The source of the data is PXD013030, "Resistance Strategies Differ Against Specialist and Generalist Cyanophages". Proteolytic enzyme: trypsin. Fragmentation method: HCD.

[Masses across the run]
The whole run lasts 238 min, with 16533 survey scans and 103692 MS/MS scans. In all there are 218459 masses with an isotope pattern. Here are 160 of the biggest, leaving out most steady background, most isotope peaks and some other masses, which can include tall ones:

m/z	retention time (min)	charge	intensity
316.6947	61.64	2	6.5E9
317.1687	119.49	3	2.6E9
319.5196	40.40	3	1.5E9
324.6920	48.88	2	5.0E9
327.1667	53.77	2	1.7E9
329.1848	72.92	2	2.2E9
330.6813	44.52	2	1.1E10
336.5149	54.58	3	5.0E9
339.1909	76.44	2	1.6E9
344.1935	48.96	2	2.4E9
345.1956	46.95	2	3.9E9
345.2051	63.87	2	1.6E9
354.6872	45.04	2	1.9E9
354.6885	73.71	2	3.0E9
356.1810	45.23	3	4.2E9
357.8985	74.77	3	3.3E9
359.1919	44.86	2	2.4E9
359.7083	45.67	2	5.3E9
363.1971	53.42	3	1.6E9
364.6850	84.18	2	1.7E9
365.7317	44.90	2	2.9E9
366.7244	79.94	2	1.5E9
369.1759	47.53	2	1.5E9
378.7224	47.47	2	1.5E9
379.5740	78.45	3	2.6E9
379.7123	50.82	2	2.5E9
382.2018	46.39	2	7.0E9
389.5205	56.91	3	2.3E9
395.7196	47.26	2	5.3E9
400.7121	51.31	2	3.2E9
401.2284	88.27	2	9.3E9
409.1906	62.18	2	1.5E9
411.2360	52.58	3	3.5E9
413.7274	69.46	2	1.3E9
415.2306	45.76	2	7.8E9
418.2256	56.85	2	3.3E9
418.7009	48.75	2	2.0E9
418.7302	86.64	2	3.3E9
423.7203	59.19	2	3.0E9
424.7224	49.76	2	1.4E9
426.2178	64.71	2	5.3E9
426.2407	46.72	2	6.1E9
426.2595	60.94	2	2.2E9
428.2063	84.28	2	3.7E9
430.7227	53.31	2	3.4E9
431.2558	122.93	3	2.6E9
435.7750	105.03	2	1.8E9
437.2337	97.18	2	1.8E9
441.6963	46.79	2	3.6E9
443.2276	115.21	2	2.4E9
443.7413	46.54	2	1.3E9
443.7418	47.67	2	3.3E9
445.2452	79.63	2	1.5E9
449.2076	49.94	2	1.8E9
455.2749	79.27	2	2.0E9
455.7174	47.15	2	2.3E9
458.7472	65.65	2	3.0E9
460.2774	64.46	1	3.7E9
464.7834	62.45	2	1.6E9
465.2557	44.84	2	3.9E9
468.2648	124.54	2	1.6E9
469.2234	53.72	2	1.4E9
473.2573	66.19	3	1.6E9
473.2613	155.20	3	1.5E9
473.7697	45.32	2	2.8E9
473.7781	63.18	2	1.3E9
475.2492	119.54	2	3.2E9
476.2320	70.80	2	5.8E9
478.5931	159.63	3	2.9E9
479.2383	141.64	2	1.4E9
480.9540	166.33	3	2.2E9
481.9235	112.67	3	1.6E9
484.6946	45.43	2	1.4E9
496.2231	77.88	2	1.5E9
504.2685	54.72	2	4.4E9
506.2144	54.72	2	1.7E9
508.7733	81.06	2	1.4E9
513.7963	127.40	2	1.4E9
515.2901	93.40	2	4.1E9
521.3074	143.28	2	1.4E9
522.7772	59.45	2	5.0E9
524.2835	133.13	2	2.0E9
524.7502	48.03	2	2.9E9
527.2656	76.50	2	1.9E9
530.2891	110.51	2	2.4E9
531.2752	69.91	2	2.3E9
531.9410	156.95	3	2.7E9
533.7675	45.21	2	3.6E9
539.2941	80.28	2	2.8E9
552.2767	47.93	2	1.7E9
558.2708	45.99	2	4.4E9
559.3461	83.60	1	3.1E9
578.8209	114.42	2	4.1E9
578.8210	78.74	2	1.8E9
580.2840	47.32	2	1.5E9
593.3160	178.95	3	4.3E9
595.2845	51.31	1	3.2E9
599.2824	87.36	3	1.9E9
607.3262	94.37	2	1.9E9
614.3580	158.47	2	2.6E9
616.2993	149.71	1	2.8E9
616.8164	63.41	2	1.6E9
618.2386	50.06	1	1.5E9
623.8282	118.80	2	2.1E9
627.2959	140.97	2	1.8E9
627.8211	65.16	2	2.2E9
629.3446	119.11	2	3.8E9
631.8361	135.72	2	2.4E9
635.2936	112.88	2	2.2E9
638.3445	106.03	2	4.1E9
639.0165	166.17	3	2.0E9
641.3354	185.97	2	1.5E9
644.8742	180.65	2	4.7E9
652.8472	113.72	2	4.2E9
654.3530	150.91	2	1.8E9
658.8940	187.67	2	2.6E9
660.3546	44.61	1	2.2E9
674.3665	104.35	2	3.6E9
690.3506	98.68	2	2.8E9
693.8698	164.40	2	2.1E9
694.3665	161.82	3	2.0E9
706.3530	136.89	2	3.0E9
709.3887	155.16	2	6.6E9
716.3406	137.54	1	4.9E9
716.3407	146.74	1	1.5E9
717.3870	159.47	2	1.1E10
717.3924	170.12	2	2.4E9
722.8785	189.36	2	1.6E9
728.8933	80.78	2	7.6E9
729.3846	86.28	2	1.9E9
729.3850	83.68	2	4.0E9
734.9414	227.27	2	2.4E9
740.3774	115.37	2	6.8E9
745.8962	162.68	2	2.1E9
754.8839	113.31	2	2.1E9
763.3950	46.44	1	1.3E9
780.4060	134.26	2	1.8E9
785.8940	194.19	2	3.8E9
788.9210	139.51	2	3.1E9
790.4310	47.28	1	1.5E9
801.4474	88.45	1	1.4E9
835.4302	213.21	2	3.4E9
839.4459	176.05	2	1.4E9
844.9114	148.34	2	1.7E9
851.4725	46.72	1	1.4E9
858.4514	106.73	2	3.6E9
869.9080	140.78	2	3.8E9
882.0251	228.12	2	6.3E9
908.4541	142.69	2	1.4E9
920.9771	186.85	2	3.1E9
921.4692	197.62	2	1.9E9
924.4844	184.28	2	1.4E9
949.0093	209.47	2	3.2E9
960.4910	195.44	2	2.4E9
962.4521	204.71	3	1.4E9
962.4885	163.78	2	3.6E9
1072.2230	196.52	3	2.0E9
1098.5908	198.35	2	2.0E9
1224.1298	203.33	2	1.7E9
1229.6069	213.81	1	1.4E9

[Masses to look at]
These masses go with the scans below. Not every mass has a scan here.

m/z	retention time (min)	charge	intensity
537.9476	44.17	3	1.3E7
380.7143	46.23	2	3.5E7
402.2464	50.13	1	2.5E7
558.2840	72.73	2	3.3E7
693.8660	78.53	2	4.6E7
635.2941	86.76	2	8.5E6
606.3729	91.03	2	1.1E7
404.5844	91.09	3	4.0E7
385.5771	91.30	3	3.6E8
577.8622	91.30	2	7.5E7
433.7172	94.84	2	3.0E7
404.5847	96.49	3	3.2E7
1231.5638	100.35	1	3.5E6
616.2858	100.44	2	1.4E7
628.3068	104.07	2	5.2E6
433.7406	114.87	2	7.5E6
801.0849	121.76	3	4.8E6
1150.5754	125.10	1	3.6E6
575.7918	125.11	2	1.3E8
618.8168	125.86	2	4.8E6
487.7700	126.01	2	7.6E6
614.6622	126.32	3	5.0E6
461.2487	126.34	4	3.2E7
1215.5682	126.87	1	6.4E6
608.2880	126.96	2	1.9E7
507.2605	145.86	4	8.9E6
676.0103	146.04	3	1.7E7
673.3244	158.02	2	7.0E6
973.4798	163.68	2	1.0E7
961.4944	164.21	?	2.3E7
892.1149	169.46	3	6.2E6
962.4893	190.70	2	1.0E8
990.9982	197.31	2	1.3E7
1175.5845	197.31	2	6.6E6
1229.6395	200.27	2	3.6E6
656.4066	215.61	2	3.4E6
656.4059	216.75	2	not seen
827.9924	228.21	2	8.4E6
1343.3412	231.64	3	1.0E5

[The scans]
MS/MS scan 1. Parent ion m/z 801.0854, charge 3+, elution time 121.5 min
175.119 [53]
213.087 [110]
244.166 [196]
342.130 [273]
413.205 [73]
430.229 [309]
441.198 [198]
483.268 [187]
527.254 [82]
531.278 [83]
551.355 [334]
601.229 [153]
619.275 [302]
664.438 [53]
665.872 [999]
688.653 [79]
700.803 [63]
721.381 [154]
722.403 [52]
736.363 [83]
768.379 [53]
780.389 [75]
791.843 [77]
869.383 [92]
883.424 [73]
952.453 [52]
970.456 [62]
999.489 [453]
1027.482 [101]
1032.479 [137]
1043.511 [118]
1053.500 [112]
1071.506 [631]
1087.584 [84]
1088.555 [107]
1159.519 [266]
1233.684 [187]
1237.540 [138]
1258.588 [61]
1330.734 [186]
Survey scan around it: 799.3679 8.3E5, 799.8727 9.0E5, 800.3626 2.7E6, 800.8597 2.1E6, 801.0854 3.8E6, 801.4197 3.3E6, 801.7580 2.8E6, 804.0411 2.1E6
Fragment annotation: 244.17 -> y2 +PK, 551.36 -> y5 +PPL, 664.44 -> y6 +L, 1233.68 -> y12, 1330.73 -> y13 +P, 665.87 -> y13²⁺, 483.27 -> b4, 883.42 -> b8, 970.46 -> b9 +S, 1071.51 -> b10 +T, 952.45 -> b9-H2O, 1053.50 -> b10-H2O, 527.25 -> b10-H2O²⁺, 1043.51 -> a10
Plausible peptides:
  RTPQPSTDSTPPGSAQELPPLPK	90%

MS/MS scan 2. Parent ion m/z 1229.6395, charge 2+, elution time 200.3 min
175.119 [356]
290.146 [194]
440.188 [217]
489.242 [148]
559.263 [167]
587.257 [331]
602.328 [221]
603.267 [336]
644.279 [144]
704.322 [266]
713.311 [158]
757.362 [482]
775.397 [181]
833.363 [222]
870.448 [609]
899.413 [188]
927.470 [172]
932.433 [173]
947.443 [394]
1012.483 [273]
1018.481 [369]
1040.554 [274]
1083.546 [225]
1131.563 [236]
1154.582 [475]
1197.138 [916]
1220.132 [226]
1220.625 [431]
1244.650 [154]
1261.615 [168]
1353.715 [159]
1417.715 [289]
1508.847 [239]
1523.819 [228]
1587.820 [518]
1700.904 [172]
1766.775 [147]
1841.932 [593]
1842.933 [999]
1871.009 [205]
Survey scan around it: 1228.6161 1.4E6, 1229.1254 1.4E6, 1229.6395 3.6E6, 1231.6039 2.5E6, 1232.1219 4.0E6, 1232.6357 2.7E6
Fragment annotation: 175.12 -> y1 +R, 489.24 -> y4 +NAE, 602.33 -> y5 +L, 1261.62 -> y11, 1417.72 -> y13 +GV, 1587.82 -> y15 +GL, 1700.90 -> y16 +I, 1871.01 -> y18 +GL, 440.19 -> b4, 587.26 -> b5 +F, 644.28 -> b6 +G, 757.36 -> b7 +L, 870.45 -> b8 +I, 927.47 -> b9 +G, 1040.55 -> b10 +L, 1353.72 -> y13-CH4SO, 1523.82 -> y15-CH4SO, 559.26 -> a5, 1197.14 -> prec-CH4SO²⁺, 1220.13 -> prec-H2O²⁺, 1220.63 -> prec-NH3²⁺
Plausible peptides:
  SQSHFGLIGLGVM(+15.99)GENLVLNAER at M+1	99%

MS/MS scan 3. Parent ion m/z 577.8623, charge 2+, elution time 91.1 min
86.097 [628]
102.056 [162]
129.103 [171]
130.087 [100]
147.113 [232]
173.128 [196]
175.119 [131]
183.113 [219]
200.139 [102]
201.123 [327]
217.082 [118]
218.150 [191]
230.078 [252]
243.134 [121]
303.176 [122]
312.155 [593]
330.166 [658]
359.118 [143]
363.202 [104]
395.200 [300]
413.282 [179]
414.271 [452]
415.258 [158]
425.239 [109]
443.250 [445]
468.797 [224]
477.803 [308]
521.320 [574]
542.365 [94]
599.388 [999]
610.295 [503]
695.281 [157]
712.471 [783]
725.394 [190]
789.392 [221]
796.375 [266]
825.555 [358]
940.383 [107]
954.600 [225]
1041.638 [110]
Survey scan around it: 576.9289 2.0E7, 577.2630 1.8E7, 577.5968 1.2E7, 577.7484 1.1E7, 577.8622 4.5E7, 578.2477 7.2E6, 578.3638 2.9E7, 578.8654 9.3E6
Fragment annotation: 147.11 -> y1 +K, 218.15 -> y2 +A, 414.27 -> y4 +PV, 542.37 -> y5 +K, 599.39 -> y6 +G, 712.47 -> y7 +L, 825.56 -> y8 +L, 413.28 -> y8²⁺, 954.60 -> y9 +E, 477.80 -> y9²⁺, 1041.64 -> y10 +S, 521.32 -> y10²⁺, 201.12 -> b2 +LS, 330.17 -> b3 +E, 443.25 -> b4 +L, 129.10 -> y1-H2O, 130.09 -> y1-NH3, 200.14 -> y2-H2O, 468.80 -> y9-H2O²⁺, 183.11 -> b2-H2O, 312.16 -> b3-H2O, 425.24 -> b4-H2O, 173.13 -> a2, 415.26 -> a4, 217.08 -> SE internal, 243.13 -> EL internal, 86.10 -> immonium L/I, 102.06 -> immonium E
Plausible peptides:
  LSELLGKPVAK	99%

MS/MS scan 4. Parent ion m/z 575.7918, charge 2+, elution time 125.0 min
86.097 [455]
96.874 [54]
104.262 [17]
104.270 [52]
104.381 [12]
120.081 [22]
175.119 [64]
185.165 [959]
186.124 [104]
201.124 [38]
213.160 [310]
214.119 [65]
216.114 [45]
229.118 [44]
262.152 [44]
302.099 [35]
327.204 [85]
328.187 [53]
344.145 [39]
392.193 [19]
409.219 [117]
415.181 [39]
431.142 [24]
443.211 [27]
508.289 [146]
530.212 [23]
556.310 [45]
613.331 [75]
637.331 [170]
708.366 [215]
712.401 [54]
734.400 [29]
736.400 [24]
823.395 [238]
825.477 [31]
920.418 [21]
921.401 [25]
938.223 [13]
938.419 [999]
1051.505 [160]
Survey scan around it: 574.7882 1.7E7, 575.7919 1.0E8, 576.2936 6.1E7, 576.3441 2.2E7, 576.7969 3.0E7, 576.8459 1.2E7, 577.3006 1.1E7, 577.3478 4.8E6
Fragment annotation: 175.12 -> y1 +R, 262.15 -> y2 +S, 409.22 -> y3 +F, 508.29 -> y4 +V, 637.33 -> y5 +E, 708.37 -> y6 +A, 823.40 -> y7 +D, 938.42 -> y8 +D, 1051.51 -> y9 +L, 213.16 -> b2 +VL, 328.19 -> b3 +D, 443.21 -> b4 +D, 392.19 -> y3-NH3, 920.42 -> y8-H2O, 921.40 -> y8-NH3, 185.17 -> a2, 201.12 -> LD-CO internal, 229.12 -> LD internal, 302.10 -> DDA internal, 344.15 -> LDD internal, 415.18 -> LDDA internal, 431.14 -> DDAE internal, 86.10 -> immonium L/I, 120.08 -> immonium F
Plausible peptides:
  VLDDAEVFSR	99%

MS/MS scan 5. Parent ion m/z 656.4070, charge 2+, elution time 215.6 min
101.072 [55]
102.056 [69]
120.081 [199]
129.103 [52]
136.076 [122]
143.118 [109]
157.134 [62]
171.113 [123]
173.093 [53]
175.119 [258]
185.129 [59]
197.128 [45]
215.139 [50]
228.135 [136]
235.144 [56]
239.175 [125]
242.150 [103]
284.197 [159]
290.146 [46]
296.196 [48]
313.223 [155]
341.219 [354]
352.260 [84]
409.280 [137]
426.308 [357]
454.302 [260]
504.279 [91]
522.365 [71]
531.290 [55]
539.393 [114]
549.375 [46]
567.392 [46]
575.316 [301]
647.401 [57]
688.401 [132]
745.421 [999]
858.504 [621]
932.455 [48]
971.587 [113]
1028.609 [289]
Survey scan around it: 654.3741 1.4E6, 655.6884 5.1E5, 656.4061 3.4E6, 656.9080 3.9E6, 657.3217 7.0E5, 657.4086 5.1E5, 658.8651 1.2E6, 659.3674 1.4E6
Fragment annotation: 175.12 -> y1 +R, 290.15 -> y2 +D, 504.28 -> y4 +TL, 575.32 -> y5 +A, 688.40 -> y6 +I, 745.42 -> y7 +G, 858.50 -> y8 +L, 971.59 -> y9 +L, 1028.61 -> y10 +G, 171.11 -> b2 +LG, 284.20 -> b3 +L, 341.22 -> b4 +G, 454.30 -> b5 +L, 567.39 -> b6 +L, 549.38 -> b6-H2O, 143.12 -> a2, 313.22 -> a4, 426.31 -> a5, 539.39 -> a6, 647.40 -> prec-H2O²⁺, 157.13 -> IA-CO internal, 173.09 -> AT internal, 185.13 -> IA internal, 197.13 -> TL-H2O internal, 215.14 -> TL internal, 228.14 -> GLG internal, 242.15 -> GIA internal
Plausible peptides:
  LGLGLLGIATLDR	99%

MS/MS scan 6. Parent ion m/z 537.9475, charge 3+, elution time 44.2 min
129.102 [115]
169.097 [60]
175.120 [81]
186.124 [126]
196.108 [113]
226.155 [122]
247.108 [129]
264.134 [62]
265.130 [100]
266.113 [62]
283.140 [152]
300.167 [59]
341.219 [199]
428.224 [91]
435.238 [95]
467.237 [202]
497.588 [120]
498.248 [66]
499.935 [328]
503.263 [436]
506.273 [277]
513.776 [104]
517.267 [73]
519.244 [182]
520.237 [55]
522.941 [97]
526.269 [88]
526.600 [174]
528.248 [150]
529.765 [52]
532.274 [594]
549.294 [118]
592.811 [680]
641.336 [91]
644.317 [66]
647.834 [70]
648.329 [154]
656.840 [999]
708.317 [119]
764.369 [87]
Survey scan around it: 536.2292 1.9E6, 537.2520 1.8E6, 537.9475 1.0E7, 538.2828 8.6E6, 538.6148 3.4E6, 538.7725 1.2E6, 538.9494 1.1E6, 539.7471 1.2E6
Fragment annotation: 175.12 -> y1 +R, 641.34 -> y6, 513.78 -> y10²⁺, 549.29 -> y11²⁺ +A, 592.81 -> y12²⁺ +S, 656.84 -> y13²⁺ +Q, 499.94 -> y14³⁺ +K(+57.02), 300.17 -> b2 +NK(+57.02), 428.22 -> b3 +Q, 526.27 -> y5-H2O, 264.13 -> y5-NH3²⁺, 647.83 -> y13-H2O²⁺, 648.33 -> y13-NH3²⁺, 283.14 -> b2-NH3, 532.27 -> prec-NH3³⁺
Plausible peptides:
  NK(+57.02)QSAGATRPTGPNR	25%
  (+57.02)-NKQSAGATRPTGPNR	10%
  none of these	65%
Localization is not certain.

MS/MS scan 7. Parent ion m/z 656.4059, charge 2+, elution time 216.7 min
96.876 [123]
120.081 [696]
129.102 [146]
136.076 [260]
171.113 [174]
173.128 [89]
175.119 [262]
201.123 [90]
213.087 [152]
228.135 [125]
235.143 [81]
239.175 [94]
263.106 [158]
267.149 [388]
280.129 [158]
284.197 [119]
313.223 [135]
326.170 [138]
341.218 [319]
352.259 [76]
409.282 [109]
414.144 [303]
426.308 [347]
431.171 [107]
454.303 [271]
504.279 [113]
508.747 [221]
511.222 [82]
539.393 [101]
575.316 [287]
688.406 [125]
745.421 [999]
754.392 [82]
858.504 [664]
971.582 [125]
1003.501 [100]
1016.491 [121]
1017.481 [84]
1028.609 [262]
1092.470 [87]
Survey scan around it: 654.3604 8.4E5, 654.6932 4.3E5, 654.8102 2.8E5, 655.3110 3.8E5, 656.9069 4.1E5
The same precursor as scan 5. The peaks in common include scan 5's y1, y4, y5, y6, y7, y8, y9 and y10.
Fragment annotation: 175.12 -> y1 +R, 504.28 -> y4 +TLD, 575.32 -> y5 +A, 688.41 -> y6 +I, 745.42 -> y7 +G, 858.50 -> y8 +L, 971.58 -> y9 +L, 1028.61 -> y10 +G, 171.11 -> b2 +LG, 284.20 -> b3 +L, 341.22 -> b4 +G, 454.30 -> b5 +L, 313.22 -> a4, 426.31 -> a5, 228.14 -> GLG internal
Plausible peptides:
  LGLGLLGIATLDR	99%

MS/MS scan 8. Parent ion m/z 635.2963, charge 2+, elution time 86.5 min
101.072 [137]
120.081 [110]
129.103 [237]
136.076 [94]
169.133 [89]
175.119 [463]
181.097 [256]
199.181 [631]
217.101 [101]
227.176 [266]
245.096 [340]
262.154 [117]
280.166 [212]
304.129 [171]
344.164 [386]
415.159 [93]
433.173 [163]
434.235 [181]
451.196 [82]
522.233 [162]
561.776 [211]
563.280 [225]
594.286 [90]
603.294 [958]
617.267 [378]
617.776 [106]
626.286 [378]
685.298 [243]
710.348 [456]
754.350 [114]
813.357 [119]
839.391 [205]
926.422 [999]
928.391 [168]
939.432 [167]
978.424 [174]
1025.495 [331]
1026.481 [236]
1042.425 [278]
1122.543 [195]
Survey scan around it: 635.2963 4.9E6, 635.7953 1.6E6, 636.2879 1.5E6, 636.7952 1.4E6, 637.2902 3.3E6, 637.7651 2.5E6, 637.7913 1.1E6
Fragment annotation: 175.12 -> y1 +R, 262.15 -> y2 +S, 434.24 -> y4 +AT, 563.28 -> y5 +E, 710.35 -> y6 +F, 839.39 -> y7 +E, 926.42 -> y8 +S, 1025.50 -> y9 +V, 1122.54 -> y10 +P, 561.78 -> y10²⁺, 245.10 -> b2 +M(+15.99)P, 344.16 -> b3 +V, 181.10 -> b2-CH4SO, 280.17 -> b3-CH4SO, 217.10 -> a2, 603.29 -> prec-CH4SO²⁺, 626.29 -> prec-H2O²⁺, 120.08 -> immonium F
Plausible peptides:
  M(+15.99)PVSEFEATSR	99%
Likely co-fragmented peptide: LLNDQYAM(+15.99)ER, 2+, precursor 634.80. Ions: 227.18 -> b2, 451.20 -> y3, 522.23 -> y4, 685.30 -> y5, 813.36 -> y6, 1042.43 -> y8

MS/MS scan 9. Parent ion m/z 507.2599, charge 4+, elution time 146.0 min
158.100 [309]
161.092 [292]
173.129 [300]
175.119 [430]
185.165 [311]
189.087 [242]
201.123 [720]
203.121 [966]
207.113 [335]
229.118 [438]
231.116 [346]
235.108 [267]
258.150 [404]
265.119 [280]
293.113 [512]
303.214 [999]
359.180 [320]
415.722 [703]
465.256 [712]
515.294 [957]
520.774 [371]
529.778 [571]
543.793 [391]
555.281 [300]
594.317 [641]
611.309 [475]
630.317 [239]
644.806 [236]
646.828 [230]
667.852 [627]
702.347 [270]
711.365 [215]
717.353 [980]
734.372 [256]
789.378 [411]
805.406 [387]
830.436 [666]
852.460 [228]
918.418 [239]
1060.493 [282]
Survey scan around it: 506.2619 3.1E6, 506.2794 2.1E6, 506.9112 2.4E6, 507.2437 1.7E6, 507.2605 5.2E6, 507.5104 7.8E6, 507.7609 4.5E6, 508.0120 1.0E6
Fragment annotation: 175.12 -> y1 +R, 303.21 -> y2 +K, 515.29 -> y4 +PD, 258.15 -> y4²⁺, 630.32 -> y5 +D, 717.35 -> y6 +S, 359.18 -> y6²⁺, 830.44 -> y7 +L, 415.72 -> y7²⁺, 465.26 -> y8²⁺ +V, 529.78 -> y9²⁺ +E, 611.31 -> y10²⁺ +Y, 646.83 -> y11²⁺ +A, 734.37 -> b6, 805.41 -> b7 +A, 520.77 -> y9-H2O²⁺, 702.35 -> y12-H2O²⁺, 173.13 -> IS-CO internal, 201.12 -> IS internal, 207.11 -> AY-CO internal, 229.12 -> EV internal, 235.11 -> AY internal, 265.12 -> YE-CO internal, 293.11 -> YE internal
Plausible peptides:
  FKEISEAYEVLSDPDKR	99%

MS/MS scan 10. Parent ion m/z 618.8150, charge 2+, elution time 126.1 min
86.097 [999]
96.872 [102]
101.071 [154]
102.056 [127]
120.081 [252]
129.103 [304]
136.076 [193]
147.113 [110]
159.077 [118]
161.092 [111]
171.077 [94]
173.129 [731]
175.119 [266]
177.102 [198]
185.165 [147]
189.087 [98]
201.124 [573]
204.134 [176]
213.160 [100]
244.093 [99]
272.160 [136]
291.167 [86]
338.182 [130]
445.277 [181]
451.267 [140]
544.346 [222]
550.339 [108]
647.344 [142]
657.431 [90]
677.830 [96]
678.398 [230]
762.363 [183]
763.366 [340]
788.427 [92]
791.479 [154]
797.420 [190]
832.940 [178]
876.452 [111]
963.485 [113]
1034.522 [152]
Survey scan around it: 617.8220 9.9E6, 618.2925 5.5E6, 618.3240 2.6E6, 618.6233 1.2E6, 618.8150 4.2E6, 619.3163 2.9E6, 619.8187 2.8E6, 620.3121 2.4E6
Fragment annotation: 175.12 -> y1 +R, 338.18 -> y2 +Y, 451.27 -> y3 +I, 550.34 -> y4 +V, 678.40 -> y5 +Q, 791.48 -> y6 +L, 86.10 -> immonium L/I, 101.07 -> immonium Q, 136.08 -> immonium Y
Plausible peptides:
  DSDQLQVIYR	99%

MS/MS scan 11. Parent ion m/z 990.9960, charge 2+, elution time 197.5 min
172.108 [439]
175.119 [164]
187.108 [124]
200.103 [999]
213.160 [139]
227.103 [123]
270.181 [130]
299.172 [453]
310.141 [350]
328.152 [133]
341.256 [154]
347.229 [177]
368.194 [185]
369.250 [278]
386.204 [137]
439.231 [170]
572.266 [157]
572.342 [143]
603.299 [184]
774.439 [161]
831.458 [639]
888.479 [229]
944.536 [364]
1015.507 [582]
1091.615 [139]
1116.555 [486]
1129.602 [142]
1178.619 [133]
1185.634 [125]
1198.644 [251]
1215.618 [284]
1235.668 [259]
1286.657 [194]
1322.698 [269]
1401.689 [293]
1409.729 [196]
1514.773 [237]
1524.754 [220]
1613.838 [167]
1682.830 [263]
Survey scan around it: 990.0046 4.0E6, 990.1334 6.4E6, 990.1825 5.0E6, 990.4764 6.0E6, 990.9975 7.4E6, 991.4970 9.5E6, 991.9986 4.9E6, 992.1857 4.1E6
Fragment annotation: 347.23 -> y3 +SLK, 774.44 -> y8, 831.46 -> y9 +G, 944.54 -> y10 +I, 1091.62 -> y11 +F, 1235.67 -> y13 +GS, 1322.70 -> y14 +S, 1409.73 -> y15 +S, 1524.75 -> y16 +D, 1682.83 -> y18 +SA, 200.10 -> b2 +(+57.02)-AA, 299.17 -> b3 +V, 386.20 -> b4 +S, 572.27 -> b6 +AD, 368.19 -> b4-H2O, 439.23 -> b5-H2O, 172.11 -> a2, 187.11 -> VS internal
Plausible peptides:
  (+57.02)-AAVSADSSGSFIGGGELASLK	70%
  none of these	30%

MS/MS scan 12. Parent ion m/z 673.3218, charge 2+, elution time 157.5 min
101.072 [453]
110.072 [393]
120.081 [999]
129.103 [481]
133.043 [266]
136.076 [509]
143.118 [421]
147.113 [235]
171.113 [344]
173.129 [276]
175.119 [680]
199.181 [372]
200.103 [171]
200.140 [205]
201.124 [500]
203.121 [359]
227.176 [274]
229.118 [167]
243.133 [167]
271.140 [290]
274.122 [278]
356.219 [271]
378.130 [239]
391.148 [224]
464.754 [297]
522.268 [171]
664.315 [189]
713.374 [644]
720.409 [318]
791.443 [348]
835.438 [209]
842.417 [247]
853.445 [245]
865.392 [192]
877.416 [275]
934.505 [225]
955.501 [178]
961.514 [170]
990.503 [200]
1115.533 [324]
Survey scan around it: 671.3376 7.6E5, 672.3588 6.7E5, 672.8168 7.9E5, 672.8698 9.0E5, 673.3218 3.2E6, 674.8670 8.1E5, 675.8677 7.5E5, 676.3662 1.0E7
Fragment annotation: 175.12 -> y1 +R, 713.37 -> y6, 842.42 -> y7 +E, 955.50 -> y8 +L, 1115.53 -> y9 +C(+57.02), 391.15 -> b3 +MVC(+57.02), 203.12 -> a2, 664.32 -> prec-H2O²⁺, 133.04 -> immonium C(cam)
Plausible peptides:
  MVC(+57.02)LEPWTGPR	99%

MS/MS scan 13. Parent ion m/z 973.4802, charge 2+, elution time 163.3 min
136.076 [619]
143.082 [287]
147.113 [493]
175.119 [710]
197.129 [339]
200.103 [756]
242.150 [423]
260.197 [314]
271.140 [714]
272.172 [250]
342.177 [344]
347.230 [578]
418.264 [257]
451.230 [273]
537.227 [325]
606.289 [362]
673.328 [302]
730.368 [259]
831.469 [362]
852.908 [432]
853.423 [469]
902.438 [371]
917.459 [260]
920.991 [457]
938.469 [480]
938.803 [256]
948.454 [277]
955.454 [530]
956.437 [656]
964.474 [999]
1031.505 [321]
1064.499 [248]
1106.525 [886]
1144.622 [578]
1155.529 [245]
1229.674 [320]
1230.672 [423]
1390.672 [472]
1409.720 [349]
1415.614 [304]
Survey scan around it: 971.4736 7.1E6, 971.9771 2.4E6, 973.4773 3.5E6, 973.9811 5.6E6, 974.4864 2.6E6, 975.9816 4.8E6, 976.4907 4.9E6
Fragment annotation: none
Plausible peptides: no reliable match

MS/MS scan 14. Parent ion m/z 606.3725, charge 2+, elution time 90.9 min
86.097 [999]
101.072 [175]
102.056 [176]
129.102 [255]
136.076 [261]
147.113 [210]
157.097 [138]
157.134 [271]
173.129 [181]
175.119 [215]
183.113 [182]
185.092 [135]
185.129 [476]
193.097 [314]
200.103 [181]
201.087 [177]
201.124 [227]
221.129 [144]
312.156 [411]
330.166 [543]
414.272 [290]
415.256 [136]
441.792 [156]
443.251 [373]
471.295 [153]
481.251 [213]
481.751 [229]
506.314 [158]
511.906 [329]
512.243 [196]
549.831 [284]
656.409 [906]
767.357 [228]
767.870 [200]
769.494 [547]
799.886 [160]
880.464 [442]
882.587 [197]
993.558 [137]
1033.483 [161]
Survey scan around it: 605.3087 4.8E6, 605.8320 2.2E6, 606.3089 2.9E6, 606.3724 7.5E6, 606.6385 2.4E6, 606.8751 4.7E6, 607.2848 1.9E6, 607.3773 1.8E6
Relative to scan 3, the neutral mass is about 57.02 Da heavier. Recurring here: that scan's b2, b3, b4, y1 and y4. Moved by the same mass, divided by the ion's charge: scan 3's y6 to 656.41, y7 to 769.49, y8²⁺ to 441.79, y9²⁺ to 506.31, y10²⁺ to 549.83.
Fragment annotation: 147.11 -> y1 +K, 414.27 -> y4 +PVA, 656.41 -> y6 +GK(+57.02), 769.49 -> y7 +L, 441.79 -> y8²⁺ +L, 506.31 -> y9²⁺ +E, 549.83 -> y10²⁺ +S, 201.12 -> b2 +LS, 330.17 -> b3 +E, 443.25 -> b4 +L, 129.10 -> y1-H2O, 183.11 -> b2-H2O, 312.16 -> b3-H2O, 173.13 -> a2, 415.26 -> a4, 86.10 -> immonium L/I, 102.06 -> immonium E
Plausible peptides:
  LSELLGK(+57.02)PVAK	70%
  none of these	30%

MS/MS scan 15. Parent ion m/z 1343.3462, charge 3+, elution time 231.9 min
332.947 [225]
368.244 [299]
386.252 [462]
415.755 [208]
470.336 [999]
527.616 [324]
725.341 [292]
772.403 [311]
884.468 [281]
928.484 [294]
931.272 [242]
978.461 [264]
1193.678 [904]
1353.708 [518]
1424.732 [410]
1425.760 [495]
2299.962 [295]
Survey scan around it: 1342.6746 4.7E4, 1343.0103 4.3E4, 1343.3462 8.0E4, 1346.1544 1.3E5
Fragment annotation: 470.34 -> y4, 1193.68 -> y11, 1353.71 -> y12 +C(+57.02), 1424.73 -> y13 +A, 884.47 -> y16²⁺ +ETI
Plausible peptides:
  VEIDEASAGDLVAVAGFDDVNIGETIAC(+57.02)PDEPTALPLIK at M+3	55%
  none of these	45%

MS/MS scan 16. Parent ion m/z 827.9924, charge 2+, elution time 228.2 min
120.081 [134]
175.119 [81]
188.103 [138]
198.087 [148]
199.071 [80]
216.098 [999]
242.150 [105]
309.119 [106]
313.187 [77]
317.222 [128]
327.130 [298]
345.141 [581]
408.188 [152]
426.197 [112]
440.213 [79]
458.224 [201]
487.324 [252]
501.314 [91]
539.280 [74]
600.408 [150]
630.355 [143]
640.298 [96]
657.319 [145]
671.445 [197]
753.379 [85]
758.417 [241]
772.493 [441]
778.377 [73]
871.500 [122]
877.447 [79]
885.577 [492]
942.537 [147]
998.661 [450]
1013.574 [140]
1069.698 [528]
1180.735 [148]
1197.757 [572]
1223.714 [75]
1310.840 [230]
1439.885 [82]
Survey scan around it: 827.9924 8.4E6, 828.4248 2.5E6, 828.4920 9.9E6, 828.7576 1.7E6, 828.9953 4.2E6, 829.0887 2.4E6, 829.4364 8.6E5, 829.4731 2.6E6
Fragment annotation: 317.22 -> y3 +GIK, 487.32 -> y5 +GL, 600.41 -> y6 +L, 671.45 -> y7 +A, 772.49 -> y8 +T, 885.58 -> y9 +I, 998.66 -> y10 +L, 1069.70 -> y11 +A, 1197.76 -> y12 +Q, 1310.84 -> y13 +I, 1439.89 -> y14 +E, 216.10 -> b2 +NT, 345.14 -> b3 +E, 458.22 -> b4 +I, 657.32 -> b6 +QA, 1180.74 -> y12-NH3, 198.09 -> b2-H2O, 199.07 -> b2-NH3, 327.13 -> b3-H2O, 440.21 -> b4-H2O, 640.30 -> b6-NH3, 753.38 -> b7-NH3, 188.10 -> a2, 242.15 -> IQ internal, 313.19 -> IQA internal
Plausible peptides:
  NTEIQALITALGLGIK	99%

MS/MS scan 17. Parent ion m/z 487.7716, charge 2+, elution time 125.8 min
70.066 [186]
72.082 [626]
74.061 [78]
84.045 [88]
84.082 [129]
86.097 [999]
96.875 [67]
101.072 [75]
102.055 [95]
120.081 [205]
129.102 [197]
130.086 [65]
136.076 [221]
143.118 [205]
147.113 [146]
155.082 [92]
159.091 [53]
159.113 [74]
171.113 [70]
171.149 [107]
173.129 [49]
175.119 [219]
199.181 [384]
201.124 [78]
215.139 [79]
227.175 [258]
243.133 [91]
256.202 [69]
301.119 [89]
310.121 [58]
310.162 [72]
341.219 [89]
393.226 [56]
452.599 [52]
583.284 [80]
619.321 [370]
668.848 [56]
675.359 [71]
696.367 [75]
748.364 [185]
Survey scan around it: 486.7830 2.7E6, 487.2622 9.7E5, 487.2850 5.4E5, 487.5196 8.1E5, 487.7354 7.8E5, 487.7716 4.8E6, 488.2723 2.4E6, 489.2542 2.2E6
Fragment annotation: 175.12 -> y1 +R, 393.23 -> y3 +AF, 619.32 -> y5 +PE, 310.16 -> y5²⁺, 748.36 -> y6 +E, 227.18 -> b2 +LL, 199.18 -> a2, 215.14 -> LE-CO internal, 243.13 -> LE internal, 70.07 -> immonium P, 84.05 -> immonium E-H2O, 86.10 -> immonium L/I, 102.06 -> immonium E, 120.08 -> immonium F
Plausible peptides:
  LLEPEAFR	95%

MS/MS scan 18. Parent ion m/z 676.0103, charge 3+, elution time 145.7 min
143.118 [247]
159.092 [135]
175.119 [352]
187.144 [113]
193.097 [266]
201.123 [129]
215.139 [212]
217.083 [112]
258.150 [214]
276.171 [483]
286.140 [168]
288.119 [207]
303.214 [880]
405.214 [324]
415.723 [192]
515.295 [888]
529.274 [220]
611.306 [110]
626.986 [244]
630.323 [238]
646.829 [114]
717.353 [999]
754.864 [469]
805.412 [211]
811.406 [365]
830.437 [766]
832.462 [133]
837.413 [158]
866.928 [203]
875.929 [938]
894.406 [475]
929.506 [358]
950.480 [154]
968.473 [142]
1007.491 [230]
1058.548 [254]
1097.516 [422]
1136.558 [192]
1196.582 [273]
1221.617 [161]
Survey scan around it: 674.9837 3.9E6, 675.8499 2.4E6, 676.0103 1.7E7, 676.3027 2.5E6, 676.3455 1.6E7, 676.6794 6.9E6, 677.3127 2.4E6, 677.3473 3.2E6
Same neutral mass as scan 9, in a different charge state and at about the same time. Recurring here: scan 9's y4, y4²⁺, y5, y6, y7, y7²⁺, y10²⁺ and y11²⁺.
Fragment annotation: 175.12 -> y1 +R, 303.21 -> y2 +K, 515.30 -> y4 +PD, 258.15 -> y4²⁺, 630.32 -> y5 +D, 717.35 -> y6 +S, 830.44 -> y7 +L, 415.72 -> y7²⁺, 929.51 -> y8 +V, 1058.55 -> y9 +E, 1221.62 -> y10 +Y, 611.31 -> y10²⁺, 646.83 -> y11²⁺ +A, 754.86 -> y13²⁺ +SE, 811.41 -> y14²⁺ +I, 875.93 -> y15²⁺ +E, 626.99 -> y16³⁺ +K, 276.17 -> b2 +FK, 405.21 -> b3 +E, 805.41 -> b7, 968.47 -> b8 +Y, 1097.52 -> b9 +E, 1196.58 -> b10 +V, 866.93 -> y15-H2O²⁺, 201.12 -> IS internal, 217.08 -> SE internal, 288.12 -> SEA internal
Plausible peptides:
  FKEISEAYEVLSDPDKR	99%

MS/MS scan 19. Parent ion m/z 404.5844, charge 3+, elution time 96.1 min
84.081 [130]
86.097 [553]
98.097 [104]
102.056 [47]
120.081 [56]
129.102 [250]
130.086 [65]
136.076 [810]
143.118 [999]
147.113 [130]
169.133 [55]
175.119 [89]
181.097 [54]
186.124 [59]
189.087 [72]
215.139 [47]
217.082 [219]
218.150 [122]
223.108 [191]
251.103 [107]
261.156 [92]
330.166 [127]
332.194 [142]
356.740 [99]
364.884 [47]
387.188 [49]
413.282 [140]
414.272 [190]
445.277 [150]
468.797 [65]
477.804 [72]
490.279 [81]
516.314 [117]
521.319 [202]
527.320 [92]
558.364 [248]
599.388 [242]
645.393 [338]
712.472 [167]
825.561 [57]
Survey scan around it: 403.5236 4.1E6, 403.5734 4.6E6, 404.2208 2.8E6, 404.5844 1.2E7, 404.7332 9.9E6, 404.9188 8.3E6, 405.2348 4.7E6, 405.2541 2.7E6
Relative to scan 3, the neutral mass is about 57.02 Da heavier. Shared peaks include scan 3's y2, y4, y6, y7, y8, y8²⁺, y9²⁺ and y10²⁺. Shifted by that mass: that scan's b3 to 387.19.
Fragment annotation: 147.11 -> y1 +K, 218.15 -> y2 +A, 414.27 -> y4 +PV, 599.39 -> y6 +GK, 712.47 -> y7 +L, 356.74 -> y7²⁺, 825.56 -> y8 +L, 413.28 -> y8²⁺, 477.80 -> y9²⁺ +E, 521.32 -> y10²⁺ +S, 387.19 -> b3 +(+57.02)-LSE, 129.10 -> y1-H2O, 130.09 -> y1-NH3, 468.80 -> y9-H2O²⁺, 143.12 -> a1, 186.12 -> GK internal, 189.09 -> SE-CO internal, 217.08 -> SE internal, 330.17 -> SEL internal, 84.08 -> immonium K-NH3, 86.10 -> immonium L/I, 102.06 -> immonium E
Plausible peptides:
  (+57.02)-LSELLGKPVAK	85%
  none of these	15%

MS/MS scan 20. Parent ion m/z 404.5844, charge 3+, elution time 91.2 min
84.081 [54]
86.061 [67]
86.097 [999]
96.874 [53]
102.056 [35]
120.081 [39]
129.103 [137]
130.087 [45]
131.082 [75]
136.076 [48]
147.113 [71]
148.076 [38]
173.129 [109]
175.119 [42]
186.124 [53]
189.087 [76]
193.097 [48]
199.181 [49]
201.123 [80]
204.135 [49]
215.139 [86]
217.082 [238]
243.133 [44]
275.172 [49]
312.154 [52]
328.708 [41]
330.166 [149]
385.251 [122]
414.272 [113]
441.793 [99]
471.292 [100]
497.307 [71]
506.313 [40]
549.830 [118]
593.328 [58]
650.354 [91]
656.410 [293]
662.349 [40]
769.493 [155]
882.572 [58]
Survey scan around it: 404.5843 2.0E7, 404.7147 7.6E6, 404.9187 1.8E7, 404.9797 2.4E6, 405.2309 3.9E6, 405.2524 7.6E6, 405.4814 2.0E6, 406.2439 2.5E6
Compared with scan 3, the neutral mass is about 57.02 Da heavier. The peaks in common include scan 3's b2, b3, y1 and y4. Shifted by that mass, divided by the ion's charge: that scan's y6 to 656.41, y7 to 769.49, y8 to 882.57, y8²⁺ to 441.79, y9²⁺ to 506.31.
Fragment annotation: 147.11 -> y1 +K, 414.27 -> y4 +PVA, 656.41 -> y6 +GK(+57.02), 328.71 -> y6²⁺, 769.49 -> y7 +L, 385.25 -> y7²⁺, 882.57 -> y8 +L, 441.79 -> y8²⁺, 506.31 -> y9²⁺ +E, 549.83 -> y10²⁺ +S, 201.12 -> b2 +LS, 330.17 -> b3 +E, 129.10 -> y1-H2O, 130.09 -> y1-NH3, 497.31 -> y9-H2O²⁺, 312.15 -> b3-H2O, 173.13 -> a2, 189.09 -> SE-CO internal, 215.14 -> EL-CO internal, 217.08 -> SE internal, 243.13 -> EL internal, 84.08 -> immonium K-NH3, 86.10 -> immonium L/I, 102.06 -> immonium E
Plausible peptides:
  LSELLGK(+57.02)PVAK	50%
  none of these	50%

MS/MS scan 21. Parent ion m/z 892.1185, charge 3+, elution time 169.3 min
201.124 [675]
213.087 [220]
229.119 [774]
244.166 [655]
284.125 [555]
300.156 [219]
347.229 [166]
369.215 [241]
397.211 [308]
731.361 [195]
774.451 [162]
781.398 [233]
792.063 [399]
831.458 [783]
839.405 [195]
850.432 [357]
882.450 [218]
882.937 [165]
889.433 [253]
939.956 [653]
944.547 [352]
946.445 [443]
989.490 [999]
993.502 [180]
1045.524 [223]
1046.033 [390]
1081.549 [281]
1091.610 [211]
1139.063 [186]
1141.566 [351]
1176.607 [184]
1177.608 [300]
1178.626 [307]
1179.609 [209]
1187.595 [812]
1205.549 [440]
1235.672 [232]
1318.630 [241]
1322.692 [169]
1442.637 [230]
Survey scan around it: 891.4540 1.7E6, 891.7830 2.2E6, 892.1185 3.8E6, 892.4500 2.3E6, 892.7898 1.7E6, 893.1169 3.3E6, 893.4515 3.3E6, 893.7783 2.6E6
Fragment annotation: 781.40 -> y13²⁺, 889.43 -> y15²⁺ +TD, 939.96 -> y16²⁺ +T, 989.49 -> y17²⁺ +V, 1046.03 -> y18²⁺ +I, 1081.55 -> y19²⁺ +A, 1139.06 -> y20²⁺ +D, 1187.60 -> y21²⁺ +P, 792.06 -> y21³⁺, 229.12 -> b2 +DL, 300.16 -> b3 +A, 397.21 -> b4 +P, 201.12 -> a2, 369.22 -> a4, 213.09 -> PD internal, 284.13 -> APD internal
Plausible peptides:
  DLAPDAIVTTDVGQHQMWAAQHLR at M+1	90%

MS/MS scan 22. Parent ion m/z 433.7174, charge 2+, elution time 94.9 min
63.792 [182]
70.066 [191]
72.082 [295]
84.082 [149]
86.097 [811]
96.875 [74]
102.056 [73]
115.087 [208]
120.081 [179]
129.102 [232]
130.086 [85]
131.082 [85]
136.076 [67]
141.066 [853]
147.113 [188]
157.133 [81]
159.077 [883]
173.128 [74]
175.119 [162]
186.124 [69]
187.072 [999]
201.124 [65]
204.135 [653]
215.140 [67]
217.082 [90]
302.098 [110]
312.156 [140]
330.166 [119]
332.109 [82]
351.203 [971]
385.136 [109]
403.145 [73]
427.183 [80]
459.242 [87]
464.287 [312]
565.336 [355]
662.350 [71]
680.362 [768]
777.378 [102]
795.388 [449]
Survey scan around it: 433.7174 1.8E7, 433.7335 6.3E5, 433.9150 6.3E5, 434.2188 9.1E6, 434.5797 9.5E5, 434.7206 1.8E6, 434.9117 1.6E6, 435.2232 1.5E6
Fragment annotation: 147.11 -> y1 +K, 204.14 -> y2 +G, 351.20 -> y3 +F, 464.29 -> y4 +I, 565.34 -> y5 +T, 680.36 -> y6 +D, 795.39 -> y7 +D, 187.07 -> b2 +AD, 302.10 -> b3 +D, 403.15 -> b4 +T, 129.10 -> y1-H2O, 130.09 -> y1-NH3, 186.12 -> y2-H2O, 662.35 -> y6-H2O, 777.38 -> y7-H2O, 385.14 -> b4-H2O, 159.08 -> a2, 215.14 -> TI internal, 217.08 -> DT internal, 312.16 -> DTI-H2O internal, 330.17 -> DTI internal, 332.11 -> DDT internal, 84.08 -> immonium K-NH3, 86.10 -> immonium L/I, 120.08 -> immonium F
Plausible peptides:
  ADDTIFGK	99%

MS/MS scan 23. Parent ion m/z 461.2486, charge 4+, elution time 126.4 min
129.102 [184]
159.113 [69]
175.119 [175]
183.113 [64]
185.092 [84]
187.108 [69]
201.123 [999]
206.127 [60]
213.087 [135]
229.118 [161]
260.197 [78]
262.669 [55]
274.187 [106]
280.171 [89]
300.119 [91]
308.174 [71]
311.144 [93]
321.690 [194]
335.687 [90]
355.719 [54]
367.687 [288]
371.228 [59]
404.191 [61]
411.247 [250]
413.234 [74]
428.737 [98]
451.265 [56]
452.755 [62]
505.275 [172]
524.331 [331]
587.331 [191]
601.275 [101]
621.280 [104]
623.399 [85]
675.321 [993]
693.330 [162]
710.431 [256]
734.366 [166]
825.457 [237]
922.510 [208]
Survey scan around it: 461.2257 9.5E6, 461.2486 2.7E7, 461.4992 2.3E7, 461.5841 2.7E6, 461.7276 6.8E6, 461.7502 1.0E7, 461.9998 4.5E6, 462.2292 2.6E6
Fragment annotation: 175.12 -> y1 +R, 274.19 -> y2 +V, 411.25 -> y3 +H, 206.13 -> y3²⁺, 524.33 -> y4 +L, 262.67 -> y4²⁺, 623.40 -> y5 +V, 710.43 -> y6 +S, 355.72 -> y6²⁺, 825.46 -> y7 +D, 413.23 -> y7²⁺, 922.51 -> y8 +P, 308.17 -> y8³⁺, 505.28 -> y9²⁺ +S, 587.33 -> b5, 734.37 -> b6 +M(+15.99), 367.69 -> b6²⁺, 452.76 -> y8-H2O²⁺, 159.11 -> VS-CO internal, 185.09 -> SP internal, 187.11 -> VS internal, 213.09 -> PD internal, 300.12 -> SPD internal
Plausible peptides:
  LGRPYM(+15.99)VSPDSVLHVR	99%

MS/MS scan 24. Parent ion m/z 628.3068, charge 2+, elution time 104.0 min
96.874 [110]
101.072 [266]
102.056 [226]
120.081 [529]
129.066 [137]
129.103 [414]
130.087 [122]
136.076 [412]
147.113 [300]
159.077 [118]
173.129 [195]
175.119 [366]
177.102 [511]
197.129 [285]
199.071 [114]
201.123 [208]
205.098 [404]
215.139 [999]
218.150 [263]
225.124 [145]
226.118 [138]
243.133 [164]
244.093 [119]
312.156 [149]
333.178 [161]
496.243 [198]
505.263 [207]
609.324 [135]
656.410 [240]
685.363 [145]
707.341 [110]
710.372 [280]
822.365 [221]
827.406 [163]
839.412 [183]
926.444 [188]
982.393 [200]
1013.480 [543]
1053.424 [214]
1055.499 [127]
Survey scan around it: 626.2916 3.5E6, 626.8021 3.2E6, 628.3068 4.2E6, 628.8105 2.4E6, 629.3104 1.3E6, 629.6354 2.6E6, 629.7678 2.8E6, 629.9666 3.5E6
Fragment annotation: 147.11 -> y1 +K, 218.15 -> y2 +A, 333.18 -> y3 +D, 496.24 -> y4 +Y, 609.32 -> y5 +L, 710.37 -> y6 +T, 839.41 -> y7 +E, 926.44 -> y8 +S, 1013.48 -> y9 +S, 243.13 -> b2 +EI, 129.10 -> y1-H2O, 130.09 -> y1-NH3, 201.12 -> y2-NH3, 225.12 -> b2-H2O, 312.16 -> b3-H2O, 102.06 -> a1, 215.14 -> a2, 136.08 -> immonium Y
Plausible peptides:
  EISSETLYDAK	99%

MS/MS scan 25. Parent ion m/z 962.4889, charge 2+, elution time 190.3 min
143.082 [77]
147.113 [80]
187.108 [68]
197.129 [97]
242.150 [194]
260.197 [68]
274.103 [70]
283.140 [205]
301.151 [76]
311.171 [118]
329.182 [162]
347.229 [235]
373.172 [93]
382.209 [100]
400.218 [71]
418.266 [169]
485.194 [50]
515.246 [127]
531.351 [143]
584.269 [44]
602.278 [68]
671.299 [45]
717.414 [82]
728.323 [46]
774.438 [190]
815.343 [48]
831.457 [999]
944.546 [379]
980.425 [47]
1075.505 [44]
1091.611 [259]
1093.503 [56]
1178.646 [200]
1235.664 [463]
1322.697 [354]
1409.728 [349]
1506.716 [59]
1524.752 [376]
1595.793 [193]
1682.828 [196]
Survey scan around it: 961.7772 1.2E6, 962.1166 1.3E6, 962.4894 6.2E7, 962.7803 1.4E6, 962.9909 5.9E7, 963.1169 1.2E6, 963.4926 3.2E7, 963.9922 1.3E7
Fragment annotation: 147.11 -> y1 +K, 260.20 -> y2 +L, 347.23 -> y3 +S, 418.27 -> y4 +A, 531.35 -> y5 +L, 717.41 -> y7 +GE, 774.44 -> y8 +G, 831.46 -> y9 +G, 944.55 -> y10 +I, 1091.61 -> y11 +F, 1178.65 -> y12 +S, 1235.66 -> y13 +G, 1322.70 -> y14 +S, 1409.73 -> y15 +S, 1524.75 -> y16 +D, 1595.79 -> y17 +A, 1682.83 -> y18 +S, 143.08 -> b2 +AA, 242.15 -> b3 +V, 329.18 -> b4 +S, 400.22 -> b5 +A, 515.25 -> b6 +D, 602.28 -> b7 +S, 980.43 -> b11, 1506.72 -> b17, 311.17 -> b4-H2O, 382.21 -> b5-H2O, 584.27 -> b7-H2O, 671.30 -> b8-H2O, 728.32 -> b9-H2O, 1075.51 -> b12-H2O, 187.11 -> VS internal, 274.10 -> SAD internal, 373.17 -> VSAD internal
Plausible peptides:
  AAVSADSSGSFIGGGELASLK	99%

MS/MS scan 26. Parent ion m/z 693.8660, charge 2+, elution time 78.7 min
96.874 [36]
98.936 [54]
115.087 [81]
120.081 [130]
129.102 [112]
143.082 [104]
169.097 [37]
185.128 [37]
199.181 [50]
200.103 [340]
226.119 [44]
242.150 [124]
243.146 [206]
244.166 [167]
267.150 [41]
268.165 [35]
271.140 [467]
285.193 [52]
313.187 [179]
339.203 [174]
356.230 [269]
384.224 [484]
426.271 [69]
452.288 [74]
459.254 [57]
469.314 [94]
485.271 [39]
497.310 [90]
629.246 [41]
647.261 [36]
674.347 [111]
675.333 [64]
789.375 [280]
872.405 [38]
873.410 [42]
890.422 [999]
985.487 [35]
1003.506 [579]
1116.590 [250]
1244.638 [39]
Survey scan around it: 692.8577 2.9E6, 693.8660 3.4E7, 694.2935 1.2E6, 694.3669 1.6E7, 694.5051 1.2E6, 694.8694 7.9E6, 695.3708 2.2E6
Fragment annotation: none
Plausible peptides: unidentified

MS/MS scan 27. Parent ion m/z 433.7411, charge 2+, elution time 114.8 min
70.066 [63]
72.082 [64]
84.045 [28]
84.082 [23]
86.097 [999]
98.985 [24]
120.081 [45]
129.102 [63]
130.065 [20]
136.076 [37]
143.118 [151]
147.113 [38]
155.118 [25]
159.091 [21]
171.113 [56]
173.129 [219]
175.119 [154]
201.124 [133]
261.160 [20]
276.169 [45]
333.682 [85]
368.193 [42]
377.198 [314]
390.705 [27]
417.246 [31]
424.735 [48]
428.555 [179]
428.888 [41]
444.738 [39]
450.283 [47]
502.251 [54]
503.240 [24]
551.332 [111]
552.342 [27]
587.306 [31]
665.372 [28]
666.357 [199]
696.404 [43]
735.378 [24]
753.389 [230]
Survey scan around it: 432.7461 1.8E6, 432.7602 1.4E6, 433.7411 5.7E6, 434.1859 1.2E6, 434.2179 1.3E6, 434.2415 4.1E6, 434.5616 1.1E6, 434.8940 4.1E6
Fragment annotation: 175.12 -> y1 +R, 450.28 -> y3 +FK, 551.33 -> y4 +T, 276.17 -> y4²⁺, 666.36 -> y5 +D, 333.68 -> y5²⁺, 753.39 -> y6 +S, 377.20 -> y6²⁺, 201.12 -> b2 +LS, 735.38 -> y6-H2O, 368.19 -> y6-H2O²⁺, 173.13 -> a2, 424.74 -> prec-H2O²⁺, 84.08 -> immonium K-NH3, 86.10 -> immonium L/I, 120.08 -> immonium F
Plausible peptides:
  LSDTFKR	98%

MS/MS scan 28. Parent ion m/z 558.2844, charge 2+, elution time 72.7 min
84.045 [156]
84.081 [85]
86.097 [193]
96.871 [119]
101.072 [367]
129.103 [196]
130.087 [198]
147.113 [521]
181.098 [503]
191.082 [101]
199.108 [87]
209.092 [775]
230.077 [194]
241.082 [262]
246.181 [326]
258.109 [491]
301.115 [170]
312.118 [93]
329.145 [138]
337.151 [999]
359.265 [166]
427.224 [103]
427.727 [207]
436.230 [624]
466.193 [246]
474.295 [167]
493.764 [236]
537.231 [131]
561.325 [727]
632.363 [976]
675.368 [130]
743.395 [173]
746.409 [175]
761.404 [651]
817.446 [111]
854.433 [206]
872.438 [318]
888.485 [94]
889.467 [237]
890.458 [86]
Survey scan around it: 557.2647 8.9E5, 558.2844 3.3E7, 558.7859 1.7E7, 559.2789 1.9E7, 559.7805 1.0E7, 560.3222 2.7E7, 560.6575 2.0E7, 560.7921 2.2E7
Fragment annotation: 147.11 -> y1 +K, 246.18 -> y2 +V, 359.27 -> y3 +I, 474.30 -> y4 +D, 561.33 -> y5 +S, 632.36 -> y6 +A, 761.40 -> y7 +E, 889.47 -> y8 +Q, 493.76 -> y9²⁺ +P, 129.10 -> y1-H2O, 130.09 -> y1-NH3, 743.40 -> y7-H2O, 872.44 -> y8-NH3, 436.23 -> y8-H2O²⁺, 209.09 -> b2-H2O, 337.15 -> b3-H2O, 466.19 -> b4-H2O, 537.23 -> b5-H2O, 199.11 -> a2, 258.11 -> QE internal, 329.15 -> QEA internal, 84.05 -> immonium E-H2O, 84.08 -> immonium K-NH3, 86.10 -> immonium L/I, 101.07 -> immonium Q
Plausible peptides:
  EPQEASDIVK	99%

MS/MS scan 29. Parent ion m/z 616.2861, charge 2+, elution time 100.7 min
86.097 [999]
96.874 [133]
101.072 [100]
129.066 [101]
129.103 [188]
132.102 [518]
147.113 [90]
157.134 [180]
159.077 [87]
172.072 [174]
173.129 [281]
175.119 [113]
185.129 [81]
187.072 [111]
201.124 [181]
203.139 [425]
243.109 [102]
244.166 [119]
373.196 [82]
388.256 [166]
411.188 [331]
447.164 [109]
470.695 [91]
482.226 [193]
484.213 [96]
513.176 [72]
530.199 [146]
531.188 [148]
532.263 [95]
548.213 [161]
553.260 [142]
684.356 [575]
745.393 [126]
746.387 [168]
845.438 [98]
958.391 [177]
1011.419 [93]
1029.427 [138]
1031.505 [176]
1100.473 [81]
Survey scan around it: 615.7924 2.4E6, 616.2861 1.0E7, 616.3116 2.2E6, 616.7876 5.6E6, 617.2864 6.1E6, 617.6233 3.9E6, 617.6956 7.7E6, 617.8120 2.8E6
Fragment annotation: 132.10 -> y1 +I, 203.14 -> y2 +A, 684.36 -> y7, 172.07 -> b2 +GN, 243.11 -> b3 +A, 447.16 -> b5 +GM(+15.99), 548.21 -> b6 +T, 958.39 -> b10, 1029.43 -> b11 +A, 1100.47 -> b12 +A, 185.13 -> y2-H2O, 484.21 -> b6-CH4SO, 530.20 -> b6-H2O, 531.19 -> b6-NH3, 1011.42 -> b11-H2O, 101.07 -> AG-CO internal, 129.07 -> AG internal, 159.08 -> DA-CO internal, 187.07 -> DA internal, 411.19 -> PPTD internal, 482.23 -> PPTDA internal, 553.26 -> PPTDAA internal, 86.10 -> immonium L/I
Plausible peptides:
  GNAGM(+15.99)TPPTDAAI	99%

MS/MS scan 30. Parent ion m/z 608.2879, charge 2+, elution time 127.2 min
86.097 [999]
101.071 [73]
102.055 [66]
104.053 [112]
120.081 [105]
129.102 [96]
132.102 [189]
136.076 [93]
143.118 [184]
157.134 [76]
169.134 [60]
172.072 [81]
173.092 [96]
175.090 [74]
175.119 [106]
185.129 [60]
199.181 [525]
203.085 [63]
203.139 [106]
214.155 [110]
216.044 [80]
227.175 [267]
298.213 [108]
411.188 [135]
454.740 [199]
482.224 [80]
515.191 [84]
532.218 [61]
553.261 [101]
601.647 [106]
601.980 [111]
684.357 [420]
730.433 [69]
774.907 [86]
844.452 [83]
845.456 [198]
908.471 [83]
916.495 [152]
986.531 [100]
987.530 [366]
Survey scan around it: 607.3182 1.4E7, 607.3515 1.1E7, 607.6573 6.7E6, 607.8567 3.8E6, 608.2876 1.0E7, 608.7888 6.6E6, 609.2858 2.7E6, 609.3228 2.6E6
Relative to scan 29, the neutral mass is about 16.00 Da lighter. Shared peaks include that scan's b2, y1, y2 and y7. Shifted by that mass: scan 29's b6 to 532.22.
Fragment annotation: 132.10 -> y1 +I, 203.14 -> y2 +A, 684.36 -> y7, 172.07 -> b2 +GN, 532.22 -> b6, 185.13 -> y2-H2O, 515.19 -> b6-NH3, 411.19 -> PPTD internal, 482.22 -> PPTDA internal, 553.26 -> PPTDAA internal, 86.10 -> immonium L/I, 104.05 -> immonium M
Plausible peptides:
  GNAGMTPPTDAAI	90%

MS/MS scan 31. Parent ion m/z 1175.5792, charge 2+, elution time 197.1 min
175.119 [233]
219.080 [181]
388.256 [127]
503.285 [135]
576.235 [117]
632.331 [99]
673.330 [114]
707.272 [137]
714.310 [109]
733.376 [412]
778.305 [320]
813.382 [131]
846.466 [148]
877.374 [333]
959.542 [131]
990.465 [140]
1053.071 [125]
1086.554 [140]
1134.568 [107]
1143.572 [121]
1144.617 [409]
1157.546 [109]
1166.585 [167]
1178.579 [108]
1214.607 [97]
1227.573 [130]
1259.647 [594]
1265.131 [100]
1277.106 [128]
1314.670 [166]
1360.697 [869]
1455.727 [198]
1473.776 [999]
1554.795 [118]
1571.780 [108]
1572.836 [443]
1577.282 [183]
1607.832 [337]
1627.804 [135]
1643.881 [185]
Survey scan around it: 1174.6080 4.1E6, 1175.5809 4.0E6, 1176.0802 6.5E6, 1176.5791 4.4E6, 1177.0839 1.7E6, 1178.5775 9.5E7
Fragment annotation: 388.26 -> y4, 503.29 -> y5 +D, 632.33 -> y6 +E, 733.38 -> y7 +T, 846.47 -> y8 +I, 959.54 -> y9 +L, 1144.62 -> y11 +GQ, 1259.65 -> y12 +N(+0.98), 1360.70 -> y13 +T, 1473.78 -> y14 +L, 1572.84 -> y15 +V, 1643.88 -> y16 +A, 219.08 -> b2 +AM(+15.99), 576.24 -> b5 +LED, 707.27 -> b6 +M, 778.31 -> b7 +A, 877.37 -> b8 +V, 990.47 -> b9 +L, 714.31 -> b7-CH4SO, 813.38 -> b8-CH4SO, 1166.59 -> prec-H2O²⁺
Plausible peptides:
  AM(+15.99)LEDMAVLTN(+0.98)GQLITEDAGLK	99%

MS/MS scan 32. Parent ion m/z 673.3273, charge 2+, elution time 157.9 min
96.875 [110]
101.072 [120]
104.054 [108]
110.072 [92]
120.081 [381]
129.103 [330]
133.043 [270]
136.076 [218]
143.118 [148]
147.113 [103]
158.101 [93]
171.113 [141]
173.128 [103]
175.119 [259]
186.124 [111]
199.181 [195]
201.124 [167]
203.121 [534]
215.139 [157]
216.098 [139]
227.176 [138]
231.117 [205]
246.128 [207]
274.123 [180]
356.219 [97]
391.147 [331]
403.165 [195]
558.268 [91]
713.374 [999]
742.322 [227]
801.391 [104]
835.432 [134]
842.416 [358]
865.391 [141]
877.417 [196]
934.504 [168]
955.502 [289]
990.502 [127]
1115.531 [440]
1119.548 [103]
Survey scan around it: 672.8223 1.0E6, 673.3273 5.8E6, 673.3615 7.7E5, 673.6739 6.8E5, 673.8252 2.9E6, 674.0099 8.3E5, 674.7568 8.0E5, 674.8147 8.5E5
Same precursor as scan 12 and at about the same time. Recurring here: scan 12's b3, y1, y6, y7, y8 and y9.
Fragment annotation: 175.12 -> y1 +R, 713.37 -> y6, 842.42 -> y7 +E, 955.50 -> y8 +L, 1115.53 -> y9 +C(+57.02), 558.27 -> y9²⁺, 231.12 -> b2 +MV, 391.15 -> b3 +C(+57.02), 203.12 -> a2, 246.13 -> C(+57.02)L-CO internal, 274.12 -> C(+57.02)L internal, 403.17 -> C(+57.02)LE internal, 104.05 -> immonium M, 133.04 -> immonium C(cam)
Plausible peptides:
  MVC(+57.02)LEPWTGPR	99%

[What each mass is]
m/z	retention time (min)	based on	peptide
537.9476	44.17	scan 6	NK(+57.02)QSAGATRPTGPNR (only a guess)
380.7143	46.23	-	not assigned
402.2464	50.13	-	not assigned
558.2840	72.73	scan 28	EPQEASDIVK
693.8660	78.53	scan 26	not assigned
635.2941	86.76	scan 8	M(+15.99)PVSEFEATSR
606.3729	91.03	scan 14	LSELLGK(+57.02)PVAK (uncertain)
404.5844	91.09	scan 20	LSELLGK(+57.02)PVAK (uncertain)
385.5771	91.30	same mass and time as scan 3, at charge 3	LSELLGKPVAK
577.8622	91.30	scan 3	LSELLGKPVAK
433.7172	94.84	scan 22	ADDTIFGK
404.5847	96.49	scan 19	(+57.02)-LSELLGKPVAK
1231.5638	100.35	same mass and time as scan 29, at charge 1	GNAGM(+15.99)TPPTDAAI
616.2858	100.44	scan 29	GNAGM(+15.99)TPPTDAAI
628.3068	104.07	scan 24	EISSETLYDAK
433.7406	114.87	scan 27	LSDTFKR
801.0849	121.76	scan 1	RTPQPSTDSTPPGSAQELPPLPK
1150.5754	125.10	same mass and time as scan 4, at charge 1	VLDDAEVFSR
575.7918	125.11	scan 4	VLDDAEVFSR
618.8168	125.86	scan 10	DSDQLQVIYR
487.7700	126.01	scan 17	LLEPEAFR
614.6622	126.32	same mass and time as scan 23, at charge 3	LGRPYM(+15.99)VSPDSVLHVR
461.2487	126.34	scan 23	LGRPYM(+15.99)VSPDSVLHVR
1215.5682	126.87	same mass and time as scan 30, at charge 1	GNAGMTPPTDAAI
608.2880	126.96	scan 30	GNAGMTPPTDAAI
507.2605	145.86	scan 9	FKEISEAYEVLSDPDKR
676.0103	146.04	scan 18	FKEISEAYEVLSDPDKR
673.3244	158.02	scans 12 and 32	MVC(+57.02)LEPWTGPR
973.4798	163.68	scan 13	not assigned
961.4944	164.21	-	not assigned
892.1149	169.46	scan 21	DLAPDAIVTTDVGQHQMWAAQHLR at M+1
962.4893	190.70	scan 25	AAVSADSSGSFIGGGELASLK
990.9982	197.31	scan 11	(+57.02)-AAVSADSSGSFIGGGELASLK (uncertain)
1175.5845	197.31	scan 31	AM(+15.99)LEDMAVLTN(+0.98)GQLITEDAGLK
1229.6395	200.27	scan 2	SQSHFGLIGLGVM(+15.99)GENLVLNAER at M+1
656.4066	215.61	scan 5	LGLGLLGIATLDR
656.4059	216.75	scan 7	LGLGLLGIATLDR
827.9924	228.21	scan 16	NTEIQALITALGLGIK
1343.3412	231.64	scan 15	VEIDEASAGDLVAVAGFDDVNIGETIAC(+57.02)PDEPTALPLIK at M+3 (uncertain)